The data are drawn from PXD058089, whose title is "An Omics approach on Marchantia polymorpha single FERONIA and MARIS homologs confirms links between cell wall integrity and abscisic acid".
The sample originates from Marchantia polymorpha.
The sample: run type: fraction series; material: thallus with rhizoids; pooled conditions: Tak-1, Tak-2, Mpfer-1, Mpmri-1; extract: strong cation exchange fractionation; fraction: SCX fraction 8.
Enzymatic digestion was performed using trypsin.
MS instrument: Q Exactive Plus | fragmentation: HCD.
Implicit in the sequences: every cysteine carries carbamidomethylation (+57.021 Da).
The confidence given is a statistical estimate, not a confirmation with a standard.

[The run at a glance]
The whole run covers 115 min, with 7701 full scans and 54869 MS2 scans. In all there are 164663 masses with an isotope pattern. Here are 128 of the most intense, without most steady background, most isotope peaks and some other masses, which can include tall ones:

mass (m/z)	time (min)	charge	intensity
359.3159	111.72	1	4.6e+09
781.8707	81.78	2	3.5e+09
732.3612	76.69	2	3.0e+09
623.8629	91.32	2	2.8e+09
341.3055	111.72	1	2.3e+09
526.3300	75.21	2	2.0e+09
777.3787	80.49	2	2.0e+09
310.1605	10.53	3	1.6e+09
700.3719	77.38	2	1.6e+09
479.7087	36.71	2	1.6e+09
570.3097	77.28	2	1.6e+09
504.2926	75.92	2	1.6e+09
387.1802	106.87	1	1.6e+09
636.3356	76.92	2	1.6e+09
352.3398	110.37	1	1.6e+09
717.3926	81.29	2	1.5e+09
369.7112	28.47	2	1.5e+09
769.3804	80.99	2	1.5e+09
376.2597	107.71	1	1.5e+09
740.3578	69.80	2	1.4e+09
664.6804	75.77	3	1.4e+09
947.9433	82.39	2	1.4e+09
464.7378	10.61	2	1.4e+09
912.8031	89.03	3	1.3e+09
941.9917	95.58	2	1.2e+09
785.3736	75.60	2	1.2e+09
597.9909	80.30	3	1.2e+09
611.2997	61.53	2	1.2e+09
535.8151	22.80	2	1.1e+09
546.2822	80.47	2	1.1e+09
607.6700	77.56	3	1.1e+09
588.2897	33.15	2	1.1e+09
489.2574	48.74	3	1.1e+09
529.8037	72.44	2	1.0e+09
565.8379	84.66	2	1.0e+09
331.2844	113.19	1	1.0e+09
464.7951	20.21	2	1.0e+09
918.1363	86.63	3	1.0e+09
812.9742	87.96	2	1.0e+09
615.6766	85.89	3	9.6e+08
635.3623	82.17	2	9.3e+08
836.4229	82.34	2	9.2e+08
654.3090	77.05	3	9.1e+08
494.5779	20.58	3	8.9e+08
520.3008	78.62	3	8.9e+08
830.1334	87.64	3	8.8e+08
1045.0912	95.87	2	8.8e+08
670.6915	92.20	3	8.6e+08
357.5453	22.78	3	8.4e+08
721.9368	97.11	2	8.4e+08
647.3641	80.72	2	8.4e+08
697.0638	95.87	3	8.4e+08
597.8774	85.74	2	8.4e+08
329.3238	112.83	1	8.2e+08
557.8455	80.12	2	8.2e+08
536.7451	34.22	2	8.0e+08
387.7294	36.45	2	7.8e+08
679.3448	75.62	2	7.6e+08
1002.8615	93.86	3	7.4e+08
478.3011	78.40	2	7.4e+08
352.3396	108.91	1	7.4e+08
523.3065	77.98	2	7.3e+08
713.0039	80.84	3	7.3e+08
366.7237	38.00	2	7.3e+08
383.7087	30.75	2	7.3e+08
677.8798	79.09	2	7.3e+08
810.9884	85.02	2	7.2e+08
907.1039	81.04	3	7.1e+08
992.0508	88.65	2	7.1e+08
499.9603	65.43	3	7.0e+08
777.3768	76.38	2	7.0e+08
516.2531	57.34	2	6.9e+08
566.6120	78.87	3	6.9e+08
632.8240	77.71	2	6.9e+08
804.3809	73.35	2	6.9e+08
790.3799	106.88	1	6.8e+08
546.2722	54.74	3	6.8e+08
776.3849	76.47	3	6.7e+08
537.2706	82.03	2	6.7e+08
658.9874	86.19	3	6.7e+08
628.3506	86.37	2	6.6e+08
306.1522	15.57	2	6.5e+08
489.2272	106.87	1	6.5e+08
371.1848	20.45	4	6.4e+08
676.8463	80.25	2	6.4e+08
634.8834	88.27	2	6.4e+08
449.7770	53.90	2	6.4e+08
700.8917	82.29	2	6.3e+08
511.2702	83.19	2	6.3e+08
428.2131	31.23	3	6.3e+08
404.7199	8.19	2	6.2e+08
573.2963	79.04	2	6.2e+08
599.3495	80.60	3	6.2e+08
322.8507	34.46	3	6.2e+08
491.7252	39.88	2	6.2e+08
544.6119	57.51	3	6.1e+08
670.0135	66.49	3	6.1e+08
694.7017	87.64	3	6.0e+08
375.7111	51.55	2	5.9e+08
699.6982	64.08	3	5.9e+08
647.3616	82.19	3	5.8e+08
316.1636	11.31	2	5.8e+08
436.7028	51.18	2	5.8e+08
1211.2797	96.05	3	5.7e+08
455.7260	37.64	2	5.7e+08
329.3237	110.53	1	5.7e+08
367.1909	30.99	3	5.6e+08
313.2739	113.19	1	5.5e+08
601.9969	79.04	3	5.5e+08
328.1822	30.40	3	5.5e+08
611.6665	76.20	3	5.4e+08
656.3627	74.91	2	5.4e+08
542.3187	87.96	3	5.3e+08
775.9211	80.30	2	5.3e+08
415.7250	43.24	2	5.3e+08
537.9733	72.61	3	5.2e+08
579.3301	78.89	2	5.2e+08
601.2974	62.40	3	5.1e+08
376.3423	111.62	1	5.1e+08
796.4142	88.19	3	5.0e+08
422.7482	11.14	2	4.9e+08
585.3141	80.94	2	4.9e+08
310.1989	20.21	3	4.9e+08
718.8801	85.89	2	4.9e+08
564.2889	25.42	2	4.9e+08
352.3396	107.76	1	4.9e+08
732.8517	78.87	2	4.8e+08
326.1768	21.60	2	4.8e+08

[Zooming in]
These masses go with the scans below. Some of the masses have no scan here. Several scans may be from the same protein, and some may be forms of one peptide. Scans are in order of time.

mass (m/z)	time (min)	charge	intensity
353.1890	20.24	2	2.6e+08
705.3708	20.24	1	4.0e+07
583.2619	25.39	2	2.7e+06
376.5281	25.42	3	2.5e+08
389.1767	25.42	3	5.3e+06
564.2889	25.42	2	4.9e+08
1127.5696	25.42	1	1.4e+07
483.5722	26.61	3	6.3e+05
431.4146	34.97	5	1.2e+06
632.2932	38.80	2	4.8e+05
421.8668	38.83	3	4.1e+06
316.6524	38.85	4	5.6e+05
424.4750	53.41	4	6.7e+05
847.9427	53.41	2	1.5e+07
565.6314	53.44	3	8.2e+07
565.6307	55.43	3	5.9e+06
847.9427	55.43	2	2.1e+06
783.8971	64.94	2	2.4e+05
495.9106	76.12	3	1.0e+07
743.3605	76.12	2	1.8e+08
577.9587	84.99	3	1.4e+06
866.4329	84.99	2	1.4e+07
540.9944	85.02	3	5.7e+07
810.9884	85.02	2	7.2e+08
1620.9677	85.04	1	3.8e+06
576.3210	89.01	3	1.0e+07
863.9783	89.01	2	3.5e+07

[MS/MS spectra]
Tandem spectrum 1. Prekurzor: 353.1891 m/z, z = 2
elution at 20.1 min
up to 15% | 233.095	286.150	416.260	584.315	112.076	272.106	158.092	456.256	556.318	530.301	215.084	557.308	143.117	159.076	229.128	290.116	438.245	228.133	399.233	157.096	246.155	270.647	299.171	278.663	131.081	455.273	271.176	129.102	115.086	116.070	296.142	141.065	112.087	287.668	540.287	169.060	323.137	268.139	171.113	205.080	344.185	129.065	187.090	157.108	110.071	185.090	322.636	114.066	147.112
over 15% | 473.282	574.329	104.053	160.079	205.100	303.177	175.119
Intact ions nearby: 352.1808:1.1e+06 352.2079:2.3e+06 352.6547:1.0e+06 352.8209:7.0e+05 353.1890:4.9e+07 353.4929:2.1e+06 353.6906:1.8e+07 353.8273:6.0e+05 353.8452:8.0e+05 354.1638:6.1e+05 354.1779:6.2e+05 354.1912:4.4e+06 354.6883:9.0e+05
Best hit: MTGLGAR (99%)
From: Aminomethyltransferase, mitochondrial (AXG93_1474s1190, A0A176WBQ4)
Identified fragments: 175.119 = y1; 246.155 = y2; 303.177 = y3; 416.260 = y4; 473.282 = y5; 574.329 = y6; 287.668 = y6 2+; 233.095 = b2; 290.116 = b3; 157.108 = y1-H2O; 158.092 = y1-NH3; 229.128 = y2-NH3; 286.150 = y3-NH3; 399.233 = y4-NH3; 456.256 = y5-NH3; 556.318 = y6-H2O; 557.308 = y6-NH3; 278.663 = y6-H2O 2+; 215.084 = b2-H2O; 272.106 = b3-H2O; 205.100 = a2; 344.185 = p-H2O 2+; 129.065 = internal-GA; 131.081 = internal-TG-CO; 141.065 = internal-TG-H2O; 143.117 = internal-GL-CO; 159.076 = internal-TG; 171.113 = internal-GL; 228.133 = internal-GLG; 299.171 = internal-GLGA; 104.053 = imm. M; 112.087 = imm. R-NH3

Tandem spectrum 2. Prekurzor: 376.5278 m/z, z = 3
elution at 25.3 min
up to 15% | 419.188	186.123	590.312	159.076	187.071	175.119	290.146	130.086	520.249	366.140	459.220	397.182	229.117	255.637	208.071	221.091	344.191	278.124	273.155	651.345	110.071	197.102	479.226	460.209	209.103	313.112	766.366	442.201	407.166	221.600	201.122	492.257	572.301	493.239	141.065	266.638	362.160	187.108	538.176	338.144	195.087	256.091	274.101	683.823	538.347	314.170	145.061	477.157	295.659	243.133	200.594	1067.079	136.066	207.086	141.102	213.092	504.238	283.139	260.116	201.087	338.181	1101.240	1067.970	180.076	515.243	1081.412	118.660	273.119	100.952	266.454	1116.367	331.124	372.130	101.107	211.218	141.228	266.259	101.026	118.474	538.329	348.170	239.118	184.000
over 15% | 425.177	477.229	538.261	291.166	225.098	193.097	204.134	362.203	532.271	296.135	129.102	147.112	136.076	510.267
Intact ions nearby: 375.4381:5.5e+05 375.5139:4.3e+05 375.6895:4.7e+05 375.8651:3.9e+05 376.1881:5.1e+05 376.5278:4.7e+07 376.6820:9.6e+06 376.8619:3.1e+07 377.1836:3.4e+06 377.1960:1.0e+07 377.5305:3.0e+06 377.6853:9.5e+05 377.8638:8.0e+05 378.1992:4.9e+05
Best hit: SHAEILDASGK (99%)
From: Aminomethyltransferase, mitochondrial (AXG93_1474s1190, A0A176WBQ4)
Identified fragments: 147.112 = y1; 204.134 = y2; 291.166 = y3; 362.203 = y4; 477.229 = y5; 239.118 = y5 2+; 590.312 = y6; 295.659 = y6 2+; 225.098 = b2; 296.135 = b3; 425.177 = b4; 213.092 = b4 2+; 538.261 = b5; 651.345 = b6; 766.366 = b7; 129.102 = y1-H2O; 130.086 = y1-NH3; 186.123 = y2-H2O; 187.108 = y2-NH3; 273.155 = y3-H2O; 344.191 = y4-H2O; 459.220 = y5-H2O; 572.301 = y6-H2O; 207.086 = b2-H2O; 278.124 = b3-H2O; 407.166 = b4-H2O; 520.249 = b5-H2O; 197.102 = a2; 397.182 = a4; 510.267 = a5; 141.065 = internal-AS-H2O; 145.061 = internal-SG; 159.076 = internal-AS; 187.071 = internal-DA; 201.087 = internal-AE; 201.122 = internal-LD-CO; 209.103 = internal-HA; 229.117 = internal-LD; 243.133 = internal-EI; 256.091 = internal-DAS-H2O; 274.101 = internal-DAS; 314.170 = internal-AEI; 331.124 = internal-DASG; 338.144 = internal-HAE; 101.107 = imm. K; 110.071 = imm. H

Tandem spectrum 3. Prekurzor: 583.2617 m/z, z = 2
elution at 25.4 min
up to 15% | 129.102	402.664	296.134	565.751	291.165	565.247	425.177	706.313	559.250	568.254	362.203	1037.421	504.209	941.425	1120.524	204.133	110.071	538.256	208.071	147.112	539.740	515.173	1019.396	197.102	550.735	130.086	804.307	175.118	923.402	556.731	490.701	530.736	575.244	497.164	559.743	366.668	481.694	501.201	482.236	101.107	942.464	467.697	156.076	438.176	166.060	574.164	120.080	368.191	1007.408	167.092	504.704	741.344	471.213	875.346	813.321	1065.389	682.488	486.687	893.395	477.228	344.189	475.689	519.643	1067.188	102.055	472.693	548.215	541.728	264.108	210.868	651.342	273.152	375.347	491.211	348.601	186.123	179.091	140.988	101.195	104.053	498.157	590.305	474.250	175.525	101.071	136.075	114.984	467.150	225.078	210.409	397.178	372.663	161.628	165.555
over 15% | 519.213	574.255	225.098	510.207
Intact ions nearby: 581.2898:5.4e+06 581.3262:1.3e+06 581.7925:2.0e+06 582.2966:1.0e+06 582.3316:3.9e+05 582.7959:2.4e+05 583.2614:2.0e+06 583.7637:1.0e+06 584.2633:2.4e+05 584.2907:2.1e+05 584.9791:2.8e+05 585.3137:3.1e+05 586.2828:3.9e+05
Compared with scan 2, this peptide measures about 37.95 Da heavier. The peaks in common include scan 2's b3, b4, b5, b6, y1, y2, y3 and y4. Moved by the same mass: scan 2's b7 to 804.307, y5 to 515.173.
Best hit: SHAEILDASGK + a calcium ion in place of two protons (+37.947 Da) (site open) (90%)
From: Aminomethyltransferase, mitochondrial (AXG93_1474s1190, A0A176WBQ4)
Identified fragments: 147.112 = y1; 204.133 = y2; 291.165 = y3; 362.203 = y4; 515.173 = y5; 741.344 = y7; 941.425 = y9; 471.213 = y9 2+; 539.740 = y10 2+; 225.098 = b2; 296.134 = b3; 425.177 = b4; 538.256 = b5; 651.342 = b6; 804.307 = b7; 402.664 = b7 2+; 875.346 = b8; 438.176 = b8 2+; 481.694 = b9 2+; 1019.396 = b10; 510.207 = b10 2+; 129.102 = y1-H2O; 130.086 = y1-NH3; 186.123 = y2-H2O; 273.152 = y3-H2O; 344.189 = y4-H2O; 497.164 = y5-H2O; 498.157 = y5-NH3; 923.402 = y9-H2O; 530.736 = y10-H2O 2+; 472.693 = b9-H2O 2+; 501.201 = b10-H2O 2+; 197.102 = a2; 397.178 = a4; 574.255 = p-H2O 2+; 101.107 = imm. K; 102.055 = imm. E; 110.071 = imm. H

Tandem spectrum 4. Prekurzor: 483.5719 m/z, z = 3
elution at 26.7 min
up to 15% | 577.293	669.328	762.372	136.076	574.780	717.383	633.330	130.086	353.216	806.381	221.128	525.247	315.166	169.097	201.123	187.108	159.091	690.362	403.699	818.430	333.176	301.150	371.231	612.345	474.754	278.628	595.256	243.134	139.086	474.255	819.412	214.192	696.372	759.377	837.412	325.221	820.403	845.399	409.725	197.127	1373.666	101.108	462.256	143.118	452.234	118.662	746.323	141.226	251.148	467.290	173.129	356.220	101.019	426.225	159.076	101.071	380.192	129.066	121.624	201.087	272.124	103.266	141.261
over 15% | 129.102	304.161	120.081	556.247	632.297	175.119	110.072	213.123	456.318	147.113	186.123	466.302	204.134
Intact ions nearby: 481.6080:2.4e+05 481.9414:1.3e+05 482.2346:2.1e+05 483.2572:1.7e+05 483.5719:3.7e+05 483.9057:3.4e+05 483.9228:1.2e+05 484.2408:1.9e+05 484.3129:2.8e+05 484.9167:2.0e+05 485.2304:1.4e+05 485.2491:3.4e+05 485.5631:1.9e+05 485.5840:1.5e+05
Best hit: GKDVGWHIHDER (99%)
From: Aminomethyltransferase, mitochondrial (AXG93_1474s1190, A0A176WBQ4)
Identified fragments: 175.119 = y1; 304.161 = y2; 556.247 = y4; 278.628 = y4 2+; 669.328 = y5; 403.699 = y6 2+; 525.247 = y8 2+; 574.780 = y9 2+; 632.297 = y10 2+; 186.123 = b2; 301.150 = b3; 1373.666 = y11-H2O; 169.097 = b2-NH3; 762.372 = b7-H2O; 272.124 = internal-DVG; 101.108 = imm. K; 110.072 = imm. H; 159.091 = imm. W

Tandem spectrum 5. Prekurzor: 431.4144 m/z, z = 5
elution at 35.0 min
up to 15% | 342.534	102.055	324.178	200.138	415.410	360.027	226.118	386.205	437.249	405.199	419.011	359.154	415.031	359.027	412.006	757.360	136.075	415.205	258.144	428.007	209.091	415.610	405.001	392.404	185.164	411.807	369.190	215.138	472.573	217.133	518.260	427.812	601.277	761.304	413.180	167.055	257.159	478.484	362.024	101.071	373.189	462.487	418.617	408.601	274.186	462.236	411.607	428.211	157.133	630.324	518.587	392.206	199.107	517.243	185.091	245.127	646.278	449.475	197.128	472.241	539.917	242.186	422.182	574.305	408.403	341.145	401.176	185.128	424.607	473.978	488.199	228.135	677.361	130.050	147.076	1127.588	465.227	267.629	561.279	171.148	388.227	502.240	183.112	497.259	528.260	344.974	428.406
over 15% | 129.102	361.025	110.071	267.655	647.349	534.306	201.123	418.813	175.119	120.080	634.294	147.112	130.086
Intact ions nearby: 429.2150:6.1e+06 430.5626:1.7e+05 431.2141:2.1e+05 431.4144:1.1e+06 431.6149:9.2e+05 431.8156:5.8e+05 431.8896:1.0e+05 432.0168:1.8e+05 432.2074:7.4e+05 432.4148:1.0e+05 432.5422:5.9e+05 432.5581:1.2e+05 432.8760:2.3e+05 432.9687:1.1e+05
Best hit: DKDLEHM[Oxidation]ENHLKPFQQK (99%)
From: Aminomethyltransferase, mitochondrial (AXG93_1474s1190, A0A176WBQ4)
Identified fragments: 147.112 = y1; 647.349 = y5; 324.178 = y5 2+; 388.227 = y6 2+; 342.534 = y8 3+; 472.573 = y11 3+; 518.260 = y12 3+; 561.279 = y13 3+; 359.154 = b3; 472.241 = b4; 601.277 = b5; 129.102 = y1-H2O; 130.086 = y1-NH3; 257.159 = y2-H2O; 258.144 = y2-NH3; 386.205 = y3-NH3; 630.324 = y5-NH3; 226.118 = b2-H2O; 341.145 = b3-H2O; 418.617 = p-CH4SO 5+; 427.812 = p-H2O 5+; 428.007 = p-NH3 5+; 373.189 = internal-PFQ; 101.071 = imm. Q; 102.055 = imm. E; 110.071 = imm. H; 120.080 = imm. F; 428.211 = p-NH3 5+ iso1

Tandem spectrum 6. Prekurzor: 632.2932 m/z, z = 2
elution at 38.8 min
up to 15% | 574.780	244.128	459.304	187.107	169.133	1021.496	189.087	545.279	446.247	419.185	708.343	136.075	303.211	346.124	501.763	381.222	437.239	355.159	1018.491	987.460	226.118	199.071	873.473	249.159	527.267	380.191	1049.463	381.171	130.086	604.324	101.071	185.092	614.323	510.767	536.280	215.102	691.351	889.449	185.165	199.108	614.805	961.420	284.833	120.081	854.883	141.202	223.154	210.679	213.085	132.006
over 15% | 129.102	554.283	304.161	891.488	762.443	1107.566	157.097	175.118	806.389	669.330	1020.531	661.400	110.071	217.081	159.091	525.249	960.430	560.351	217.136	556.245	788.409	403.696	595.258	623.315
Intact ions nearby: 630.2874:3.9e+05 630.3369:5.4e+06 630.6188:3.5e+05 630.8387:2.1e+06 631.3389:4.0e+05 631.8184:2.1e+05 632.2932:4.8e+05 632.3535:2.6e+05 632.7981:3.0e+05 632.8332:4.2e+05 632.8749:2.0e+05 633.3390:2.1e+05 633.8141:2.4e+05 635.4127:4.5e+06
Compared with scan 4, this peptide measures about 185.12 Da lighter. The peaks in common include that scan's y1, y2, y4, y5, y6 2+, y8 2+ and y9 2+.
Best hit: DVGWHIHDER (90%)
From: Aminomethyltransferase, mitochondrial (AXG93_1474s1190, A0A176WBQ4)
Identified fragments: 175.118 = y1; 304.161 = y2; 419.185 = y3; 556.245 = y4; 669.330 = y5; 806.389 = y6; 403.696 = y6 2+; 525.249 = y8 2+; 574.780 = y9 2+; 215.102 = b2; 595.258 = b5; 708.343 = b6; 960.430 = b8; 187.107 = a2; 244.128 = a3; 110.071 = imm. H; 159.091 = imm. W

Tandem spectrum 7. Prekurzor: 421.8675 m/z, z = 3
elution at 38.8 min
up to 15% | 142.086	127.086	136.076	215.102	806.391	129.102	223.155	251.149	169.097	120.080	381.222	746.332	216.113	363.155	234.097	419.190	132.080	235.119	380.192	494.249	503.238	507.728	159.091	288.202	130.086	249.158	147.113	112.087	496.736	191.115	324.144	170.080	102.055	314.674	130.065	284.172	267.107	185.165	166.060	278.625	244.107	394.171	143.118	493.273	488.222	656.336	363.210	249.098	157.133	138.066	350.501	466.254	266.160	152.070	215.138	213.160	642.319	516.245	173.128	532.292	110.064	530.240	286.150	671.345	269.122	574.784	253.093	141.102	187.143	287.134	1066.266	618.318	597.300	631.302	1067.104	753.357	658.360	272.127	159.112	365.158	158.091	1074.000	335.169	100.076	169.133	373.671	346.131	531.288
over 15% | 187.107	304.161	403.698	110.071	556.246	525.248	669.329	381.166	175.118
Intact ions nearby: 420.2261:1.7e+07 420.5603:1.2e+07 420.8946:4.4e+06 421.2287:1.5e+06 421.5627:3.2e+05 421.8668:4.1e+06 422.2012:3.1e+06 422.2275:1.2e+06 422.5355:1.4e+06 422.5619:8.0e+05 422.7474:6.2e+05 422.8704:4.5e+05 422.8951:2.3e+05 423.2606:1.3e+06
The same neutral mass as scan 6, in a different charge state and at about the same time. Recurring here: that scan's y2, y3, y4, y5, y6, y6 2+, y8 2+ and y9 2+.
Best hit: DVGWHIHDER (99%)
From: Aminomethyltransferase, mitochondrial (AXG93_1474s1190, A0A176WBQ4)
Identified fragments: 175.118 = y1; 304.161 = y2; 419.190 = y3; 556.246 = y4; 278.625 = y4 2+; 669.329 = y5; 335.169 = y5 2+; 806.391 = y6; 403.698 = y6 2+; 496.736 = y7 2+; 525.248 = y8 2+; 350.501 = y8 3+; 574.784 = y9 2+; 215.102 = b2; 272.127 = b3; 158.091 = y1-NH3; 286.150 = y2-H2O; 287.134 = y2-NH3; 488.222 = y7-NH3 2+; 516.245 = y8-H2O 2+; 187.107 = a2; 216.113 = internal-GW-CO; 223.155 = internal-HI-CO; 244.107 = internal-GW; 251.149 = internal-HI; 253.093 = internal-HD; 324.144 = internal-WH; 381.166 = internal-GWH; 494.249 = internal-GWHI; 503.238 = internal-HIHD; 102.055 = imm. E; 110.071 = imm. H; 112.087 = imm. R-NH3; 159.091 = imm. W
Further peaks fit a co-eluting peptide: LEHIYIDPHK/3 at m/z 422.23, with 147.113 = y1; 284.172 = y2; 380.192 = b3; 381.222 = y3; 493.273 = b4; 656.336 = b5

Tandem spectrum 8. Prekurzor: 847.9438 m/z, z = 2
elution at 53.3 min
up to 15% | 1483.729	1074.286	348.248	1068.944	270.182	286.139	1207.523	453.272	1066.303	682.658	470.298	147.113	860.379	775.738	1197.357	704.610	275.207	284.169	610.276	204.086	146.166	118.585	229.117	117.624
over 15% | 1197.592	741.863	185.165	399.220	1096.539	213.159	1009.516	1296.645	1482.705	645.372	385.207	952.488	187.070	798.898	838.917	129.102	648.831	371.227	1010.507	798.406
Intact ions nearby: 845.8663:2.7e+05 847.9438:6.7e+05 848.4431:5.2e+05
Best hit: VIGEVTSGGYSPCLKK (99%)
From: Aminomethyltransferase, mitochondrial (AXG93_1474s1190, A0A176WBQ4)
Identified fragments: 147.113 = y1; 275.207 = y2; 645.372 = y5; 952.488 = y8; 1009.516 = y9; 1096.539 = y10; 1197.592 = y11; 1296.645 = y12; 648.831 = y12 2+; 1482.705 = y14; 741.863 = y14 2+; 798.406 = y15 2+; 213.159 = b2; 270.182 = b3; 399.220 = b4; 129.102 = y1-H2O; 185.165 = a2; 371.227 = a4; 187.070 = internal-GE; 229.117 = internal-EV; 286.139 = internal-GEV

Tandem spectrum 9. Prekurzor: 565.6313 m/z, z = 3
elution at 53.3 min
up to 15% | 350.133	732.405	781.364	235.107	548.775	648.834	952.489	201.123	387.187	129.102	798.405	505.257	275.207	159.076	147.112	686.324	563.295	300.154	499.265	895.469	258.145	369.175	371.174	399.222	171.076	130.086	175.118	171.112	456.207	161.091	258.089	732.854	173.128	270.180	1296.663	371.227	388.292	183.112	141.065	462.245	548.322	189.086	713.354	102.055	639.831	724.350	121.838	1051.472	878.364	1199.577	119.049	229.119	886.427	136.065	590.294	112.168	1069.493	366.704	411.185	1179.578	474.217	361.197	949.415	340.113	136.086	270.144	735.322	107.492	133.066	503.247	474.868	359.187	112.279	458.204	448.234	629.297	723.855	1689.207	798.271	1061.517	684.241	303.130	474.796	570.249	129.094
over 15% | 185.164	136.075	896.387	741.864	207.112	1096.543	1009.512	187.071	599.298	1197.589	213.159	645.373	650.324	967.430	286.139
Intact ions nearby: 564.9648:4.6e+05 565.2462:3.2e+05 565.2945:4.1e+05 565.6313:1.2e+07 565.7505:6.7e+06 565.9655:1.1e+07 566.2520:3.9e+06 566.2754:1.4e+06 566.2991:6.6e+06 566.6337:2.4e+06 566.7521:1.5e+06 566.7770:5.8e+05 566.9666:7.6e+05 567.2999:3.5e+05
The same neutral mass as scan 8, in a different charge state and at about the same time. Shared peaks include scan 8's y8, y9, y10, y11, y12, y12 2+, y14 2+ and y15 2+.
Best hit: VIGEVTSGGYSPCLKK (99%)
From: Aminomethyltransferase, mitochondrial (AXG93_1474s1190, A0A176WBQ4)
Identified fragments: 147.112 = y1; 275.207 = y2; 388.292 = y3; 548.322 = y4; 645.373 = y5; 732.405 = y6; 366.704 = y6 2+; 895.469 = y7; 448.234 = y7 2+; 952.489 = y8; 1009.512 = y9; 505.257 = y9 2+; 1096.543 = y10; 548.775 = y10 2+; 1197.589 = y11; 599.298 = y11 2+; 1296.663 = y12; 648.834 = y12 2+; 713.354 = y13 2+; 741.864 = y14 2+; 798.405 = y15 2+; 213.159 = b2; 270.180 = b3; 399.222 = b4; 129.102 = y1-H2O; 130.086 = y1-NH3; 1179.578 = y11-H2O; 590.294 = y11-H2O 2+; 639.831 = y12-H2O 2+; 732.854 = y14-H2O 2+; 185.164 = a2; 371.227 = a4; 159.076 = internal-GE-CO; 161.091 = internal-TS-CO; 171.076 = internal-TS-H2O; 171.112 = internal-IG; 173.128 = internal-VT-CO; 183.112 = internal-VT-H2O; 187.071 = internal-GE; 189.086 = internal-TS; 201.123 = internal-VT; 229.119 = internal-EV; 258.089 = internal-PC; 286.139 = internal-GEV; 300.154 = internal-IGE; 303.130 = internal-TSGG; 371.174 = internal-PCL; 387.187 = internal-GEVT; 458.204 = internal-SPCL; 499.265 = internal-PCLK; 102.055 = imm. E; 136.075 = imm. Y
Further peaks fit a co-eluting peptide: YADMSTTWR/2 at m/z 565.75, with 175.118 = y1; 235.107 = b2; 350.133 = b3; 361.197 = y2; 462.245 = y3; 563.295 = y4; 650.324 = y5; 781.364 = y6; 896.387 = y7; 967.430 = y8

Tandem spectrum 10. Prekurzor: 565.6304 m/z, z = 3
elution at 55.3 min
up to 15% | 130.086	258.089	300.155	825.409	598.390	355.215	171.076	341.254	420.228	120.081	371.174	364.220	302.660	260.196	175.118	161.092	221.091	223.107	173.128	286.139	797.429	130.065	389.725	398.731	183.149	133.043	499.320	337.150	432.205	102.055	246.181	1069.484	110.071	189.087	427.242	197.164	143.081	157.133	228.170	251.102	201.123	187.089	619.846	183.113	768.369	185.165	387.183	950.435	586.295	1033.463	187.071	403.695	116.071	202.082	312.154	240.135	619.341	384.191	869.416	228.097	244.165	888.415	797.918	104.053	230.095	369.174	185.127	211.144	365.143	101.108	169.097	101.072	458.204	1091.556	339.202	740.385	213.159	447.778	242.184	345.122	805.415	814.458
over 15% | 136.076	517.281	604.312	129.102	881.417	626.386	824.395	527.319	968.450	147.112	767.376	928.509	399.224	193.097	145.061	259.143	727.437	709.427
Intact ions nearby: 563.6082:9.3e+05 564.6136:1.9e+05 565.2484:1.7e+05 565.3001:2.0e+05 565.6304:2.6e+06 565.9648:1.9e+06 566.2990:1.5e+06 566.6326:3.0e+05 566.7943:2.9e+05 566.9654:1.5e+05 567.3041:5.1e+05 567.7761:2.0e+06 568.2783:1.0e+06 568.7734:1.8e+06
Best hit: KVIGEVTSGGYSPCLK (99%)
From: Aminomethyltransferase, mitochondrial (AXG93_1474s1190, A0A176WBQ4)
Identified fragments: 147.112 = y1; 260.196 = y2; 420.228 = y3; 517.281 = y4; 259.143 = y4 2+; 604.312 = y5; 302.660 = y5 2+; 767.376 = y6; 384.191 = y6 2+; 824.395 = y7; 881.417 = y8; 968.450 = y9; 228.170 = b2; 341.254 = b3; 527.319 = b5; 626.386 = b6; 727.437 = b7; 364.220 = b7 2+; 814.458 = b8; 928.509 = b10; 129.102 = y1-H2O; 130.086 = y1-NH3; 242.184 = y2-H2O; 403.695 = y7-H2O 2+; 432.205 = y8-H2O 2+; 950.435 = y9-H2O; 211.144 = b2-NH3; 709.427 = b7-H2O; 355.215 = b7-H2O 2+; 398.731 = b8-H2O 2+; 399.224 = b8-NH3 2+; 427.242 = b9-H2O 2+; 101.108 = a1; 499.320 = a5; 598.390 = a6; 145.061 = internal-SG; 161.092 = internal-TS-CO; 171.076 = internal-TS-H2O; 173.128 = internal-VT-CO; 183.113 = internal-VT-H2O; 185.165 = internal-VI-CO; 187.071 = internal-GE; 189.087 = internal-TS; 193.097 = internal-GY-CO; 201.123 = internal-VT; 202.082 = internal-SGG; 213.159 = internal-VI; 221.091 = internal-GY; 223.107 = internal-YS-CO; 230.095 = internal-PC-CO; 251.102 = internal-YS; 258.089 = internal-PC; 286.139 = internal-GEV; 300.155 = internal-IGE; 345.122 = internal-SPC; 365.143 = internal-SGGY; 371.174 = internal-PCL; 458.204 = internal-SPCL; 102.055 = imm. E; 133.043 = imm. C(cam); 136.076 = imm. Y

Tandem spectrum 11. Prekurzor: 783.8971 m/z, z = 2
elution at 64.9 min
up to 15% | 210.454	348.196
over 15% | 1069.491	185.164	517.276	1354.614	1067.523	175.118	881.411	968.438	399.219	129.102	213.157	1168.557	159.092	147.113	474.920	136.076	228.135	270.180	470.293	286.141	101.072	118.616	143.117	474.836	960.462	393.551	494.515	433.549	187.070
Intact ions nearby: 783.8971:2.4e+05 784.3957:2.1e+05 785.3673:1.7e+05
Relative to scan 10, this peptide measures about 128.09 Da lighter. The peaks in common include scan 10's y1, y4, y8 and y9. Shifted by that mass: that scan's b5 to 399.219 (b4 here).
Best hit: VIGEVTSGGYSPCLK (99%)
From: Aminomethyltransferase, mitochondrial (AXG93_1474s1190, A0A176WBQ4)
Identified fragments: 147.113 = y1; 517.276 = y4; 881.411 = y8; 968.438 = y9; 1069.491 = y10; 1168.557 = y11; 1354.614 = y13; 213.157 = b2; 270.180 = b3; 399.219 = b4; 129.102 = y1-H2O; 185.164 = a2; 187.070 = internal-GE; 136.076 = imm. Y

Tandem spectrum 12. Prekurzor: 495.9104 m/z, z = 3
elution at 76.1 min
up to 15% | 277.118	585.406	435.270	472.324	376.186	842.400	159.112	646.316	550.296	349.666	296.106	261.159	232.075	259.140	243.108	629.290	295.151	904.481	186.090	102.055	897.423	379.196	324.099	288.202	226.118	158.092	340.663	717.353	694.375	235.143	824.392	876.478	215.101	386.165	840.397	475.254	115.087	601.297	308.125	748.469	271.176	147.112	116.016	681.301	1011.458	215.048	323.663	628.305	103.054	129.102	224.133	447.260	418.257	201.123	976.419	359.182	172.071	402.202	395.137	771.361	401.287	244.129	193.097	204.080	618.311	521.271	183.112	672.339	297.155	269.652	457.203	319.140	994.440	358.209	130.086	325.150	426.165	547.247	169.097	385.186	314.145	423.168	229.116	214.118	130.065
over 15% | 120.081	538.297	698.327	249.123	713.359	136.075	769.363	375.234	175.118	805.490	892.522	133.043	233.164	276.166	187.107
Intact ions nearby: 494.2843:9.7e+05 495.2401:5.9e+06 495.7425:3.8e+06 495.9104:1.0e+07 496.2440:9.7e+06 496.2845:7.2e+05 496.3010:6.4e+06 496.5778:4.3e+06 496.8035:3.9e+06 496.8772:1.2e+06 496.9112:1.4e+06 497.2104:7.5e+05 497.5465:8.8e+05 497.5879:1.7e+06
Best hit: FLDVNGAACYVTR (99%)
From: Aminomethyltransferase, mitochondrial (AXG93_1474s1190, A0A176WBQ4)
Identified fragments: 175.118 = y1; 276.166 = y2; 375.234 = y3; 538.297 = y4; 269.652 = y4 2+; 698.327 = y5; 349.666 = y5 2+; 769.363 = y6; 385.186 = y6 2+; 840.397 = y7; 897.423 = y8; 1011.458 = y9; 261.159 = b2; 376.186 = b3; 475.254 = b4; 646.316 = b6; 717.353 = b7; 158.092 = y1-NH3; 259.140 = y2-NH3; 358.209 = y3-NH3; 521.271 = y4-NH3; 681.301 = y5-NH3; 340.663 = y5-H2O 2+; 994.440 = y9-NH3; 628.305 = b6-H2O; 629.290 = b6-NH3; 771.361 = b8-NH3; 233.164 = a2; 447.260 = a4; 172.071 = internal-NG; 183.112 = internal-VT-H2O; 201.123 = internal-VT; 204.080 = internal-AC-CO; 214.118 = internal-VN; 215.101 = internal-DV; 229.116 = internal-LD; 232.075 = internal-AC; 243.108 = internal-NGA; 296.106 = internal-CY-CO; 314.145 = internal-NGAA; 324.099 = internal-CY; 386.165 = internal-DVNG; 395.137 = internal-ACY; 423.168 = internal-CYV; 120.081 = imm. F; 133.043 = imm. C(cam); 136.075 = imm. Y
Further peaks fit a co-eluting peptide: VSGYIALLR/2 at m/z 496.30, with 187.107 = b2; 244.129 = b3; 288.202 = y2; 401.287 = y3; 472.324 = y4; 585.406 = y5; 748.469 = y6; 805.490 = y7; 892.522 = y8

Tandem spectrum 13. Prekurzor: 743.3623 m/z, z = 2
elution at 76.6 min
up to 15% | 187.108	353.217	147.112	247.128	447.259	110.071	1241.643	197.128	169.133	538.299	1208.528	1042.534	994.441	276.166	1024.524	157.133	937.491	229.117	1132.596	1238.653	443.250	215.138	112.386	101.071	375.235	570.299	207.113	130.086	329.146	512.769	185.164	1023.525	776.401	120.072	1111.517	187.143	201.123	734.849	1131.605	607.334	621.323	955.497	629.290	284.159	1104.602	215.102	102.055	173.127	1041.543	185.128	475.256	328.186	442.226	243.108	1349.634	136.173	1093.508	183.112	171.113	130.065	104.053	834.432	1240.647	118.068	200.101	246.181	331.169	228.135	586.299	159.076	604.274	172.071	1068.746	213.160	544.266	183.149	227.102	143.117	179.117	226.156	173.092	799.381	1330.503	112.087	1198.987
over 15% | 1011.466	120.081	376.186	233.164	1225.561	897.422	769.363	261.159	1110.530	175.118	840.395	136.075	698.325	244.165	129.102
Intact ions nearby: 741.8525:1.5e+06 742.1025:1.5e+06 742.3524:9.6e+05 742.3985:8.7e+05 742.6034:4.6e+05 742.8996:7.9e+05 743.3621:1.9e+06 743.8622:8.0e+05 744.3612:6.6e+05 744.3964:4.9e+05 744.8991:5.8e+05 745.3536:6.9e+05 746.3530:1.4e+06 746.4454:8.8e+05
Same neutral mass as scan 12, in a different charge state and at about the same time. Shared peaks include scan 12's y2, y3, y4, y5, y6, y7, y8 and y9.
Best hit: FLDVNGAACYVTR (99%)
From: Aminomethyltransferase, mitochondrial (AXG93_1474s1190, A0A176WBQ4)
Identified fragments: 175.118 = y1; 276.166 = y2; 375.235 = y3; 538.299 = y4; 698.325 = y5; 769.363 = y6; 840.395 = y7; 897.422 = y8; 1011.466 = y9; 1110.530 = y10; 1225.561 = y11; 261.159 = b2; 376.186 = b3; 475.256 = b4; 994.441 = y9-NH3; 1093.508 = y10-NH3; 1208.528 = y11-NH3; 604.274 = y11-H2O 2+; 629.290 = b6-NH3; 233.164 = a2; 447.259 = a4; 734.849 = p-NH3 2+; 172.071 = internal-NG; 173.127 = internal-VT-CO; 183.112 = internal-VT-H2O; 187.108 = internal-DV-CO; 200.101 = internal-GAA; 201.123 = internal-VT; 215.102 = internal-DV; 229.117 = internal-LD; 243.108 = internal-NGA; 328.186 = internal-LDV; 329.146 = internal-DVN; 442.226 = internal-LDVN; 112.087 = imm. R-NH3; 120.081 = imm. F; 136.075 = imm. Y

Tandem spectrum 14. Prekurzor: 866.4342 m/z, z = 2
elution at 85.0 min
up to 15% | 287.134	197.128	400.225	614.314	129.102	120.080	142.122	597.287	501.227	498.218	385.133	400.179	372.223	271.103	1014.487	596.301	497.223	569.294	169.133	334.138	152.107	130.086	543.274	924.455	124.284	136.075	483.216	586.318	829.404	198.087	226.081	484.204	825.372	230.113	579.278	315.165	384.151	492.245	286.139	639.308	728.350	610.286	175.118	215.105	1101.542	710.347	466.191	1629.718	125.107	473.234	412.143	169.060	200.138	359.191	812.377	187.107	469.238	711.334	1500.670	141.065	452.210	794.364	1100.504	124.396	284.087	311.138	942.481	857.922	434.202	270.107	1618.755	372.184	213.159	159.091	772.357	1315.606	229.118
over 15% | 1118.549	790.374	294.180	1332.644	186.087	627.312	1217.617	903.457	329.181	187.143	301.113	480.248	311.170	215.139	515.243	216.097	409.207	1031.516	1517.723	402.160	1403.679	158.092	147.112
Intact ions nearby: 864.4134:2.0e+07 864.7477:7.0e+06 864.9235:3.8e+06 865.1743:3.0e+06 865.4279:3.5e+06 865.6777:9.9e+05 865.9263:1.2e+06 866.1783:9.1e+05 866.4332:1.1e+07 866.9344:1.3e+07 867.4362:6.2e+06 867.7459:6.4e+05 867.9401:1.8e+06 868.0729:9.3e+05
Best hit: LTNADVSQIYFADFK (99%)
From: Aminomethyltransferase, mitochondrial (AXG93_1474s1190, A0A176WBQ4)
Identified fragments: 147.112 = y1; 294.180 = y2; 409.207 = y3; 480.248 = y4; 627.312 = y5; 790.374 = y6; 903.457 = y7; 1031.516 = y8; 1118.549 = y9; 1217.617 = y10; 1332.644 = y11; 1403.679 = y12; 1517.723 = y13; 1618.755 = y14; 215.139 = b2; 329.181 = b3; 515.243 = b5; 614.314 = b6; 829.404 = b8; 942.481 = b9; 129.102 = y1-H2O; 130.086 = y1-NH3; 610.286 = y5-NH3; 772.357 = y6-H2O; 1014.487 = y8-NH3; 1315.606 = y11-NH3; 197.128 = b2-H2O; 311.170 = b3-H2O; 498.218 = b5-NH3; 596.301 = b6-H2O; 597.287 = b6-NH3; 812.377 = b8-NH3; 187.143 = a2; 586.318 = a6; 857.922 = p-NH3 2+; 158.092 = internal-NA-CO; 186.087 = internal-NA; 187.107 = internal-VS; 198.087 = internal-TN-H2O; 216.097 = internal-TN; 286.139 = internal-ADV; 287.134 = internal-TNA; 301.113 = internal-NAD; 311.138 = internal-YF; 315.165 = internal-VSQ; 334.138 = internal-FAD; 400.179 = internal-NADV; 402.160 = internal-TNAD; 492.245 = internal-SQIY; 120.080 = imm. F; 136.075 = imm. Y

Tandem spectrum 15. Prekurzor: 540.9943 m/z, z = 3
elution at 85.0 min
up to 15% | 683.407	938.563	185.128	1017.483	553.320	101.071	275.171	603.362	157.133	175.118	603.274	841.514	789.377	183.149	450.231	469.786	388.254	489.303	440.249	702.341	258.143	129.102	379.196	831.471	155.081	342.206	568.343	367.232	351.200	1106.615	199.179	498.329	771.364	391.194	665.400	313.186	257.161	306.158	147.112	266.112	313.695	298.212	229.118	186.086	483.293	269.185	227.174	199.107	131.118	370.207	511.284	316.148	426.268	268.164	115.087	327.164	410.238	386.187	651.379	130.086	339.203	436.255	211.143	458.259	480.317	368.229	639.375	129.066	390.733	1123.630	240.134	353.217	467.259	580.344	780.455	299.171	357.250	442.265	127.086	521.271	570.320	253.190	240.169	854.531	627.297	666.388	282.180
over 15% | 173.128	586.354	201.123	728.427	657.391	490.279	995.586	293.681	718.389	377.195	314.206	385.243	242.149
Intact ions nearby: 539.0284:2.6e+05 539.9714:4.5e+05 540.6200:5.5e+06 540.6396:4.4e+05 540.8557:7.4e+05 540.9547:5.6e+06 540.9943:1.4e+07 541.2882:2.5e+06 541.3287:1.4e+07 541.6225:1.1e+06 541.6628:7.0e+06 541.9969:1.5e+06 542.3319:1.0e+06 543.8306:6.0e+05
Best hit: SLLAIQGPLAAPTLQK (99%)
From: Aminomethyltransferase, mitochondrial (AXG93_1474s1190, A0A176WBQ4)
Identified fragments: 147.112 = y1; 275.171 = y2; 388.254 = y3; 489.303 = y4; 586.354 = y5; 293.681 = y5 2+; 657.391 = y6; 728.427 = y7; 841.514 = y8; 938.563 = y9; 469.786 = y9 2+; 995.586 = y10; 201.123 = b2; 314.206 = b3; 385.243 = b4; 498.329 = b5; 683.407 = b7; 780.455 = b8; 129.102 = y1-H2O; 130.086 = y1-NH3; 257.161 = y2-H2O; 258.143 = y2-NH3; 568.343 = y5-H2O; 639.375 = y6-H2O; 1106.615 = y11-NH3; 553.320 = y11-H2O 2+; 367.232 = b4-H2O; 480.317 = b5-H2O; 665.400 = b7-H2O; 173.128 = a2; 357.250 = a4; 127.086 = internal-GP-CO; 155.081 = internal-GP; 157.133 = internal-LA-CO; 183.149 = internal-PL-CO; 185.128 = internal-LA; 186.086 = internal-QG; 199.107 = internal-PT; 199.179 = internal-LL-CO; 211.143 = internal-PL; 227.174 = internal-LL; 240.134 = internal-AAP; 242.149 = internal-IQ; 268.164 = internal-GPL; 282.180 = internal-PLA; 298.212 = internal-LLA; 299.171 = internal-IQG; 313.186 = internal-AIQ; 339.203 = internal-GPLA; 353.217 = internal-PLAA; 370.207 = internal-AIQG; 426.268 = internal-LAIQ; 440.249 = internal-PTLQ; 101.071 = imm. Q
Further peaks fit a co-eluting peptide: KFDPDVSLDIIAMR/3 at m/z 540.62, with 175.118 = y1; 306.158 = y2; 377.195 = y3; 391.194 = b3; 490.279 = y4; 603.274 = b5; 603.362 = y5; 702.341 = b6; 718.389 = y6; 789.377 = b7; 831.471 = y7; 1017.483 = b9

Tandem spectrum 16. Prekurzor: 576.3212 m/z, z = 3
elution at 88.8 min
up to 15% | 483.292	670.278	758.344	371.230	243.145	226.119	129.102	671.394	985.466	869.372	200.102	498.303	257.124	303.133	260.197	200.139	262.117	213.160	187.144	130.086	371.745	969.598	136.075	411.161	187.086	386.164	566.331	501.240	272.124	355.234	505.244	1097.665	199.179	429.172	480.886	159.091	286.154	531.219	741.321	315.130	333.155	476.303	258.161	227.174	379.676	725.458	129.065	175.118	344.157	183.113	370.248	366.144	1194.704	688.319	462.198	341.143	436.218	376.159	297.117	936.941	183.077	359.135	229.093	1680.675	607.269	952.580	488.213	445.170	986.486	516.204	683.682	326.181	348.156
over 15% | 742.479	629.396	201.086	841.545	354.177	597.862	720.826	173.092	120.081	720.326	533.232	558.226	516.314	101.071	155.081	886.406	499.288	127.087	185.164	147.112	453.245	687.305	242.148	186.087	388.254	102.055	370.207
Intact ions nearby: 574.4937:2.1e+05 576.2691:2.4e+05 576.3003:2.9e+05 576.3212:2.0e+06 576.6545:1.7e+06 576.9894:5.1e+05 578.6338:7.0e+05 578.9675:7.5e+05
Best hit: AEANFPGAQVILQQLK (99%)
From: Aminomethyltransferase, mitochondrial (AXG93_1474s1190, A0A176WBQ4)
Identified fragments: 147.112 = y1; 260.197 = y2; 388.254 = y3; 516.314 = y4; 629.396 = y5; 742.479 = y6; 371.745 = y6 2+; 841.545 = y7; 969.598 = y8; 1097.665 = y10; 1194.704 = y11; 597.862 = y11 2+; 671.394 = y12 2+; 201.086 = b2; 272.124 = b3; 386.164 = b4; 533.232 = b5; 687.305 = b7; 758.344 = b8; 886.406 = b9; 985.466 = b10; 129.102 = y1-H2O; 130.086 = y1-NH3; 371.230 = y3-NH3; 498.303 = y4-H2O; 499.288 = y4-NH3; 725.458 = y6-NH3; 952.580 = y8-NH3; 183.077 = b2-H2O; 516.204 = b5-NH3; 670.278 = b7-NH3; 741.321 = b8-NH3; 869.372 = b9-NH3; 173.092 = a2; 127.087 = internal-PG-CO; 129.065 = internal-GA; 155.081 = internal-PG; 185.164 = internal-VI-CO; 186.087 = internal-AN; 199.179 = internal-IL-CO; 200.102 = internal-AQ; 213.160 = internal-VI; 226.119 = internal-PGA; 227.174 = internal-IL; 242.148 = internal-LQ; 257.124 = internal-QQ; 262.117 = internal-NF; 297.117 = internal-EAN-H2O; 315.130 = internal-EAN; 333.155 = internal-ANF; 354.177 = internal-PGAQ; 355.234 = internal-ILQ; 370.207 = internal-LQQ; 453.245 = internal-PGAQV; 462.198 = internal-EANF; 483.292 = internal-ILQQ; 566.331 = internal-PGAQVI; 101.071 = imm. Q; 102.055 = imm. E; 120.081 = imm. F

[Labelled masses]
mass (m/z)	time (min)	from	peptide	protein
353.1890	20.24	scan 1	MTGLGAR	Aminomethyltransferase, mitochondrial (A0A176WBQ4)
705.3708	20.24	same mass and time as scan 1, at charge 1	MTGLGAR	Aminomethyltransferase, mitochondrial (A0A176WBQ4)
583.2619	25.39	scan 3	SHAEILDASGK plus a calcium ion in place of two protons (+37.947 Da), site not determined	Aminomethyltransferase, mitochondrial (A0A176WBQ4)
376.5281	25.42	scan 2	SHAEILDASGK	Aminomethyltransferase, mitochondrial (A0A176WBQ4)
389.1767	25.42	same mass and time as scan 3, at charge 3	SHAEILDASGK plus a calcium ion in place of two protons (+37.947 Da), site not determined	Aminomethyltransferase, mitochondrial (A0A176WBQ4)
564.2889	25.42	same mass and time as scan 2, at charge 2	SHAEILDASGK	Aminomethyltransferase, mitochondrial (A0A176WBQ4)
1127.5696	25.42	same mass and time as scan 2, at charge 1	SHAEILDASGK	Aminomethyltransferase, mitochondrial (A0A176WBQ4)
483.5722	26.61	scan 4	GKDVGWHIHDER	Aminomethyltransferase, mitochondrial (A0A176WBQ4)
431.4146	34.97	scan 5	DKDLEHM[Oxidation]ENHLKPFQQK	Aminomethyltransferase, mitochondrial (A0A176WBQ4)
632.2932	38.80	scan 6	DVGWHIHDER	Aminomethyltransferase, mitochondrial (A0A176WBQ4)
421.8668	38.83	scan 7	DVGWHIHDER	Aminomethyltransferase, mitochondrial (A0A176WBQ4)
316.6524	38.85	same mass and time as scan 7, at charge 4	DVGWHIHDER	Aminomethyltransferase, mitochondrial (A0A176WBQ4)
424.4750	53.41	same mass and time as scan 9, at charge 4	VIGEVTSGGYSPCLKK	Aminomethyltransferase, mitochondrial (A0A176WBQ4)
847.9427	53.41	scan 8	VIGEVTSGGYSPCLKK	Aminomethyltransferase, mitochondrial (A0A176WBQ4)
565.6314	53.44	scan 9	VIGEVTSGGYSPCLKK	Aminomethyltransferase, mitochondrial (A0A176WBQ4)
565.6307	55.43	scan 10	KVIGEVTSGGYSPCLK	Aminomethyltransferase, mitochondrial (A0A176WBQ4)
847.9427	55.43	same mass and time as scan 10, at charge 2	KVIGEVTSGGYSPCLK	Aminomethyltransferase, mitochondrial (A0A176WBQ4)
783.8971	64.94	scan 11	VIGEVTSGGYSPCLK	Aminomethyltransferase, mitochondrial (A0A176WBQ4)
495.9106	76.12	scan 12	FLDVNGAACYVTR	Aminomethyltransferase, mitochondrial (A0A176WBQ4)
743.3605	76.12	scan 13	FLDVNGAACYVTR	Aminomethyltransferase, mitochondrial (A0A176WBQ4)
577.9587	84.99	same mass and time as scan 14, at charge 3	LTNADVSQIYFADFK	Aminomethyltransferase, mitochondrial (A0A176WBQ4)
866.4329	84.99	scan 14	LTNADVSQIYFADFK	Aminomethyltransferase, mitochondrial (A0A176WBQ4)
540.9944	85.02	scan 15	SLLAIQGPLAAPTLQK	Aminomethyltransferase, mitochondrial (A0A176WBQ4)
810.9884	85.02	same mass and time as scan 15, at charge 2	SLLAIQGPLAAPTLQK	Aminomethyltransferase, mitochondrial (A0A176WBQ4)
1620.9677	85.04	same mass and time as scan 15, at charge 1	SLLAIQGPLAAPTLQK	Aminomethyltransferase, mitochondrial (A0A176WBQ4)
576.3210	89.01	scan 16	AEANFPGAQVILQQLK	Aminomethyltransferase, mitochondrial (A0A176WBQ4)
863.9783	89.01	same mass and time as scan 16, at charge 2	AEANFPGAQVILQQLK	Aminomethyltransferase, mitochondrial (A0A176WBQ4)

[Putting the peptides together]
- Scans 1, 2, 3, 4, 5, 6, 7, 8, 9, 10, 11, 12, 13, 14, 15 and 16: 12 peptides of Aminomethyltransferase, mitochondrial (AXG93_1474s1190, A0A176WBQ4). These scans cover residues 580-652, 687-693, 730-745 and 764-790 of its 835 residues.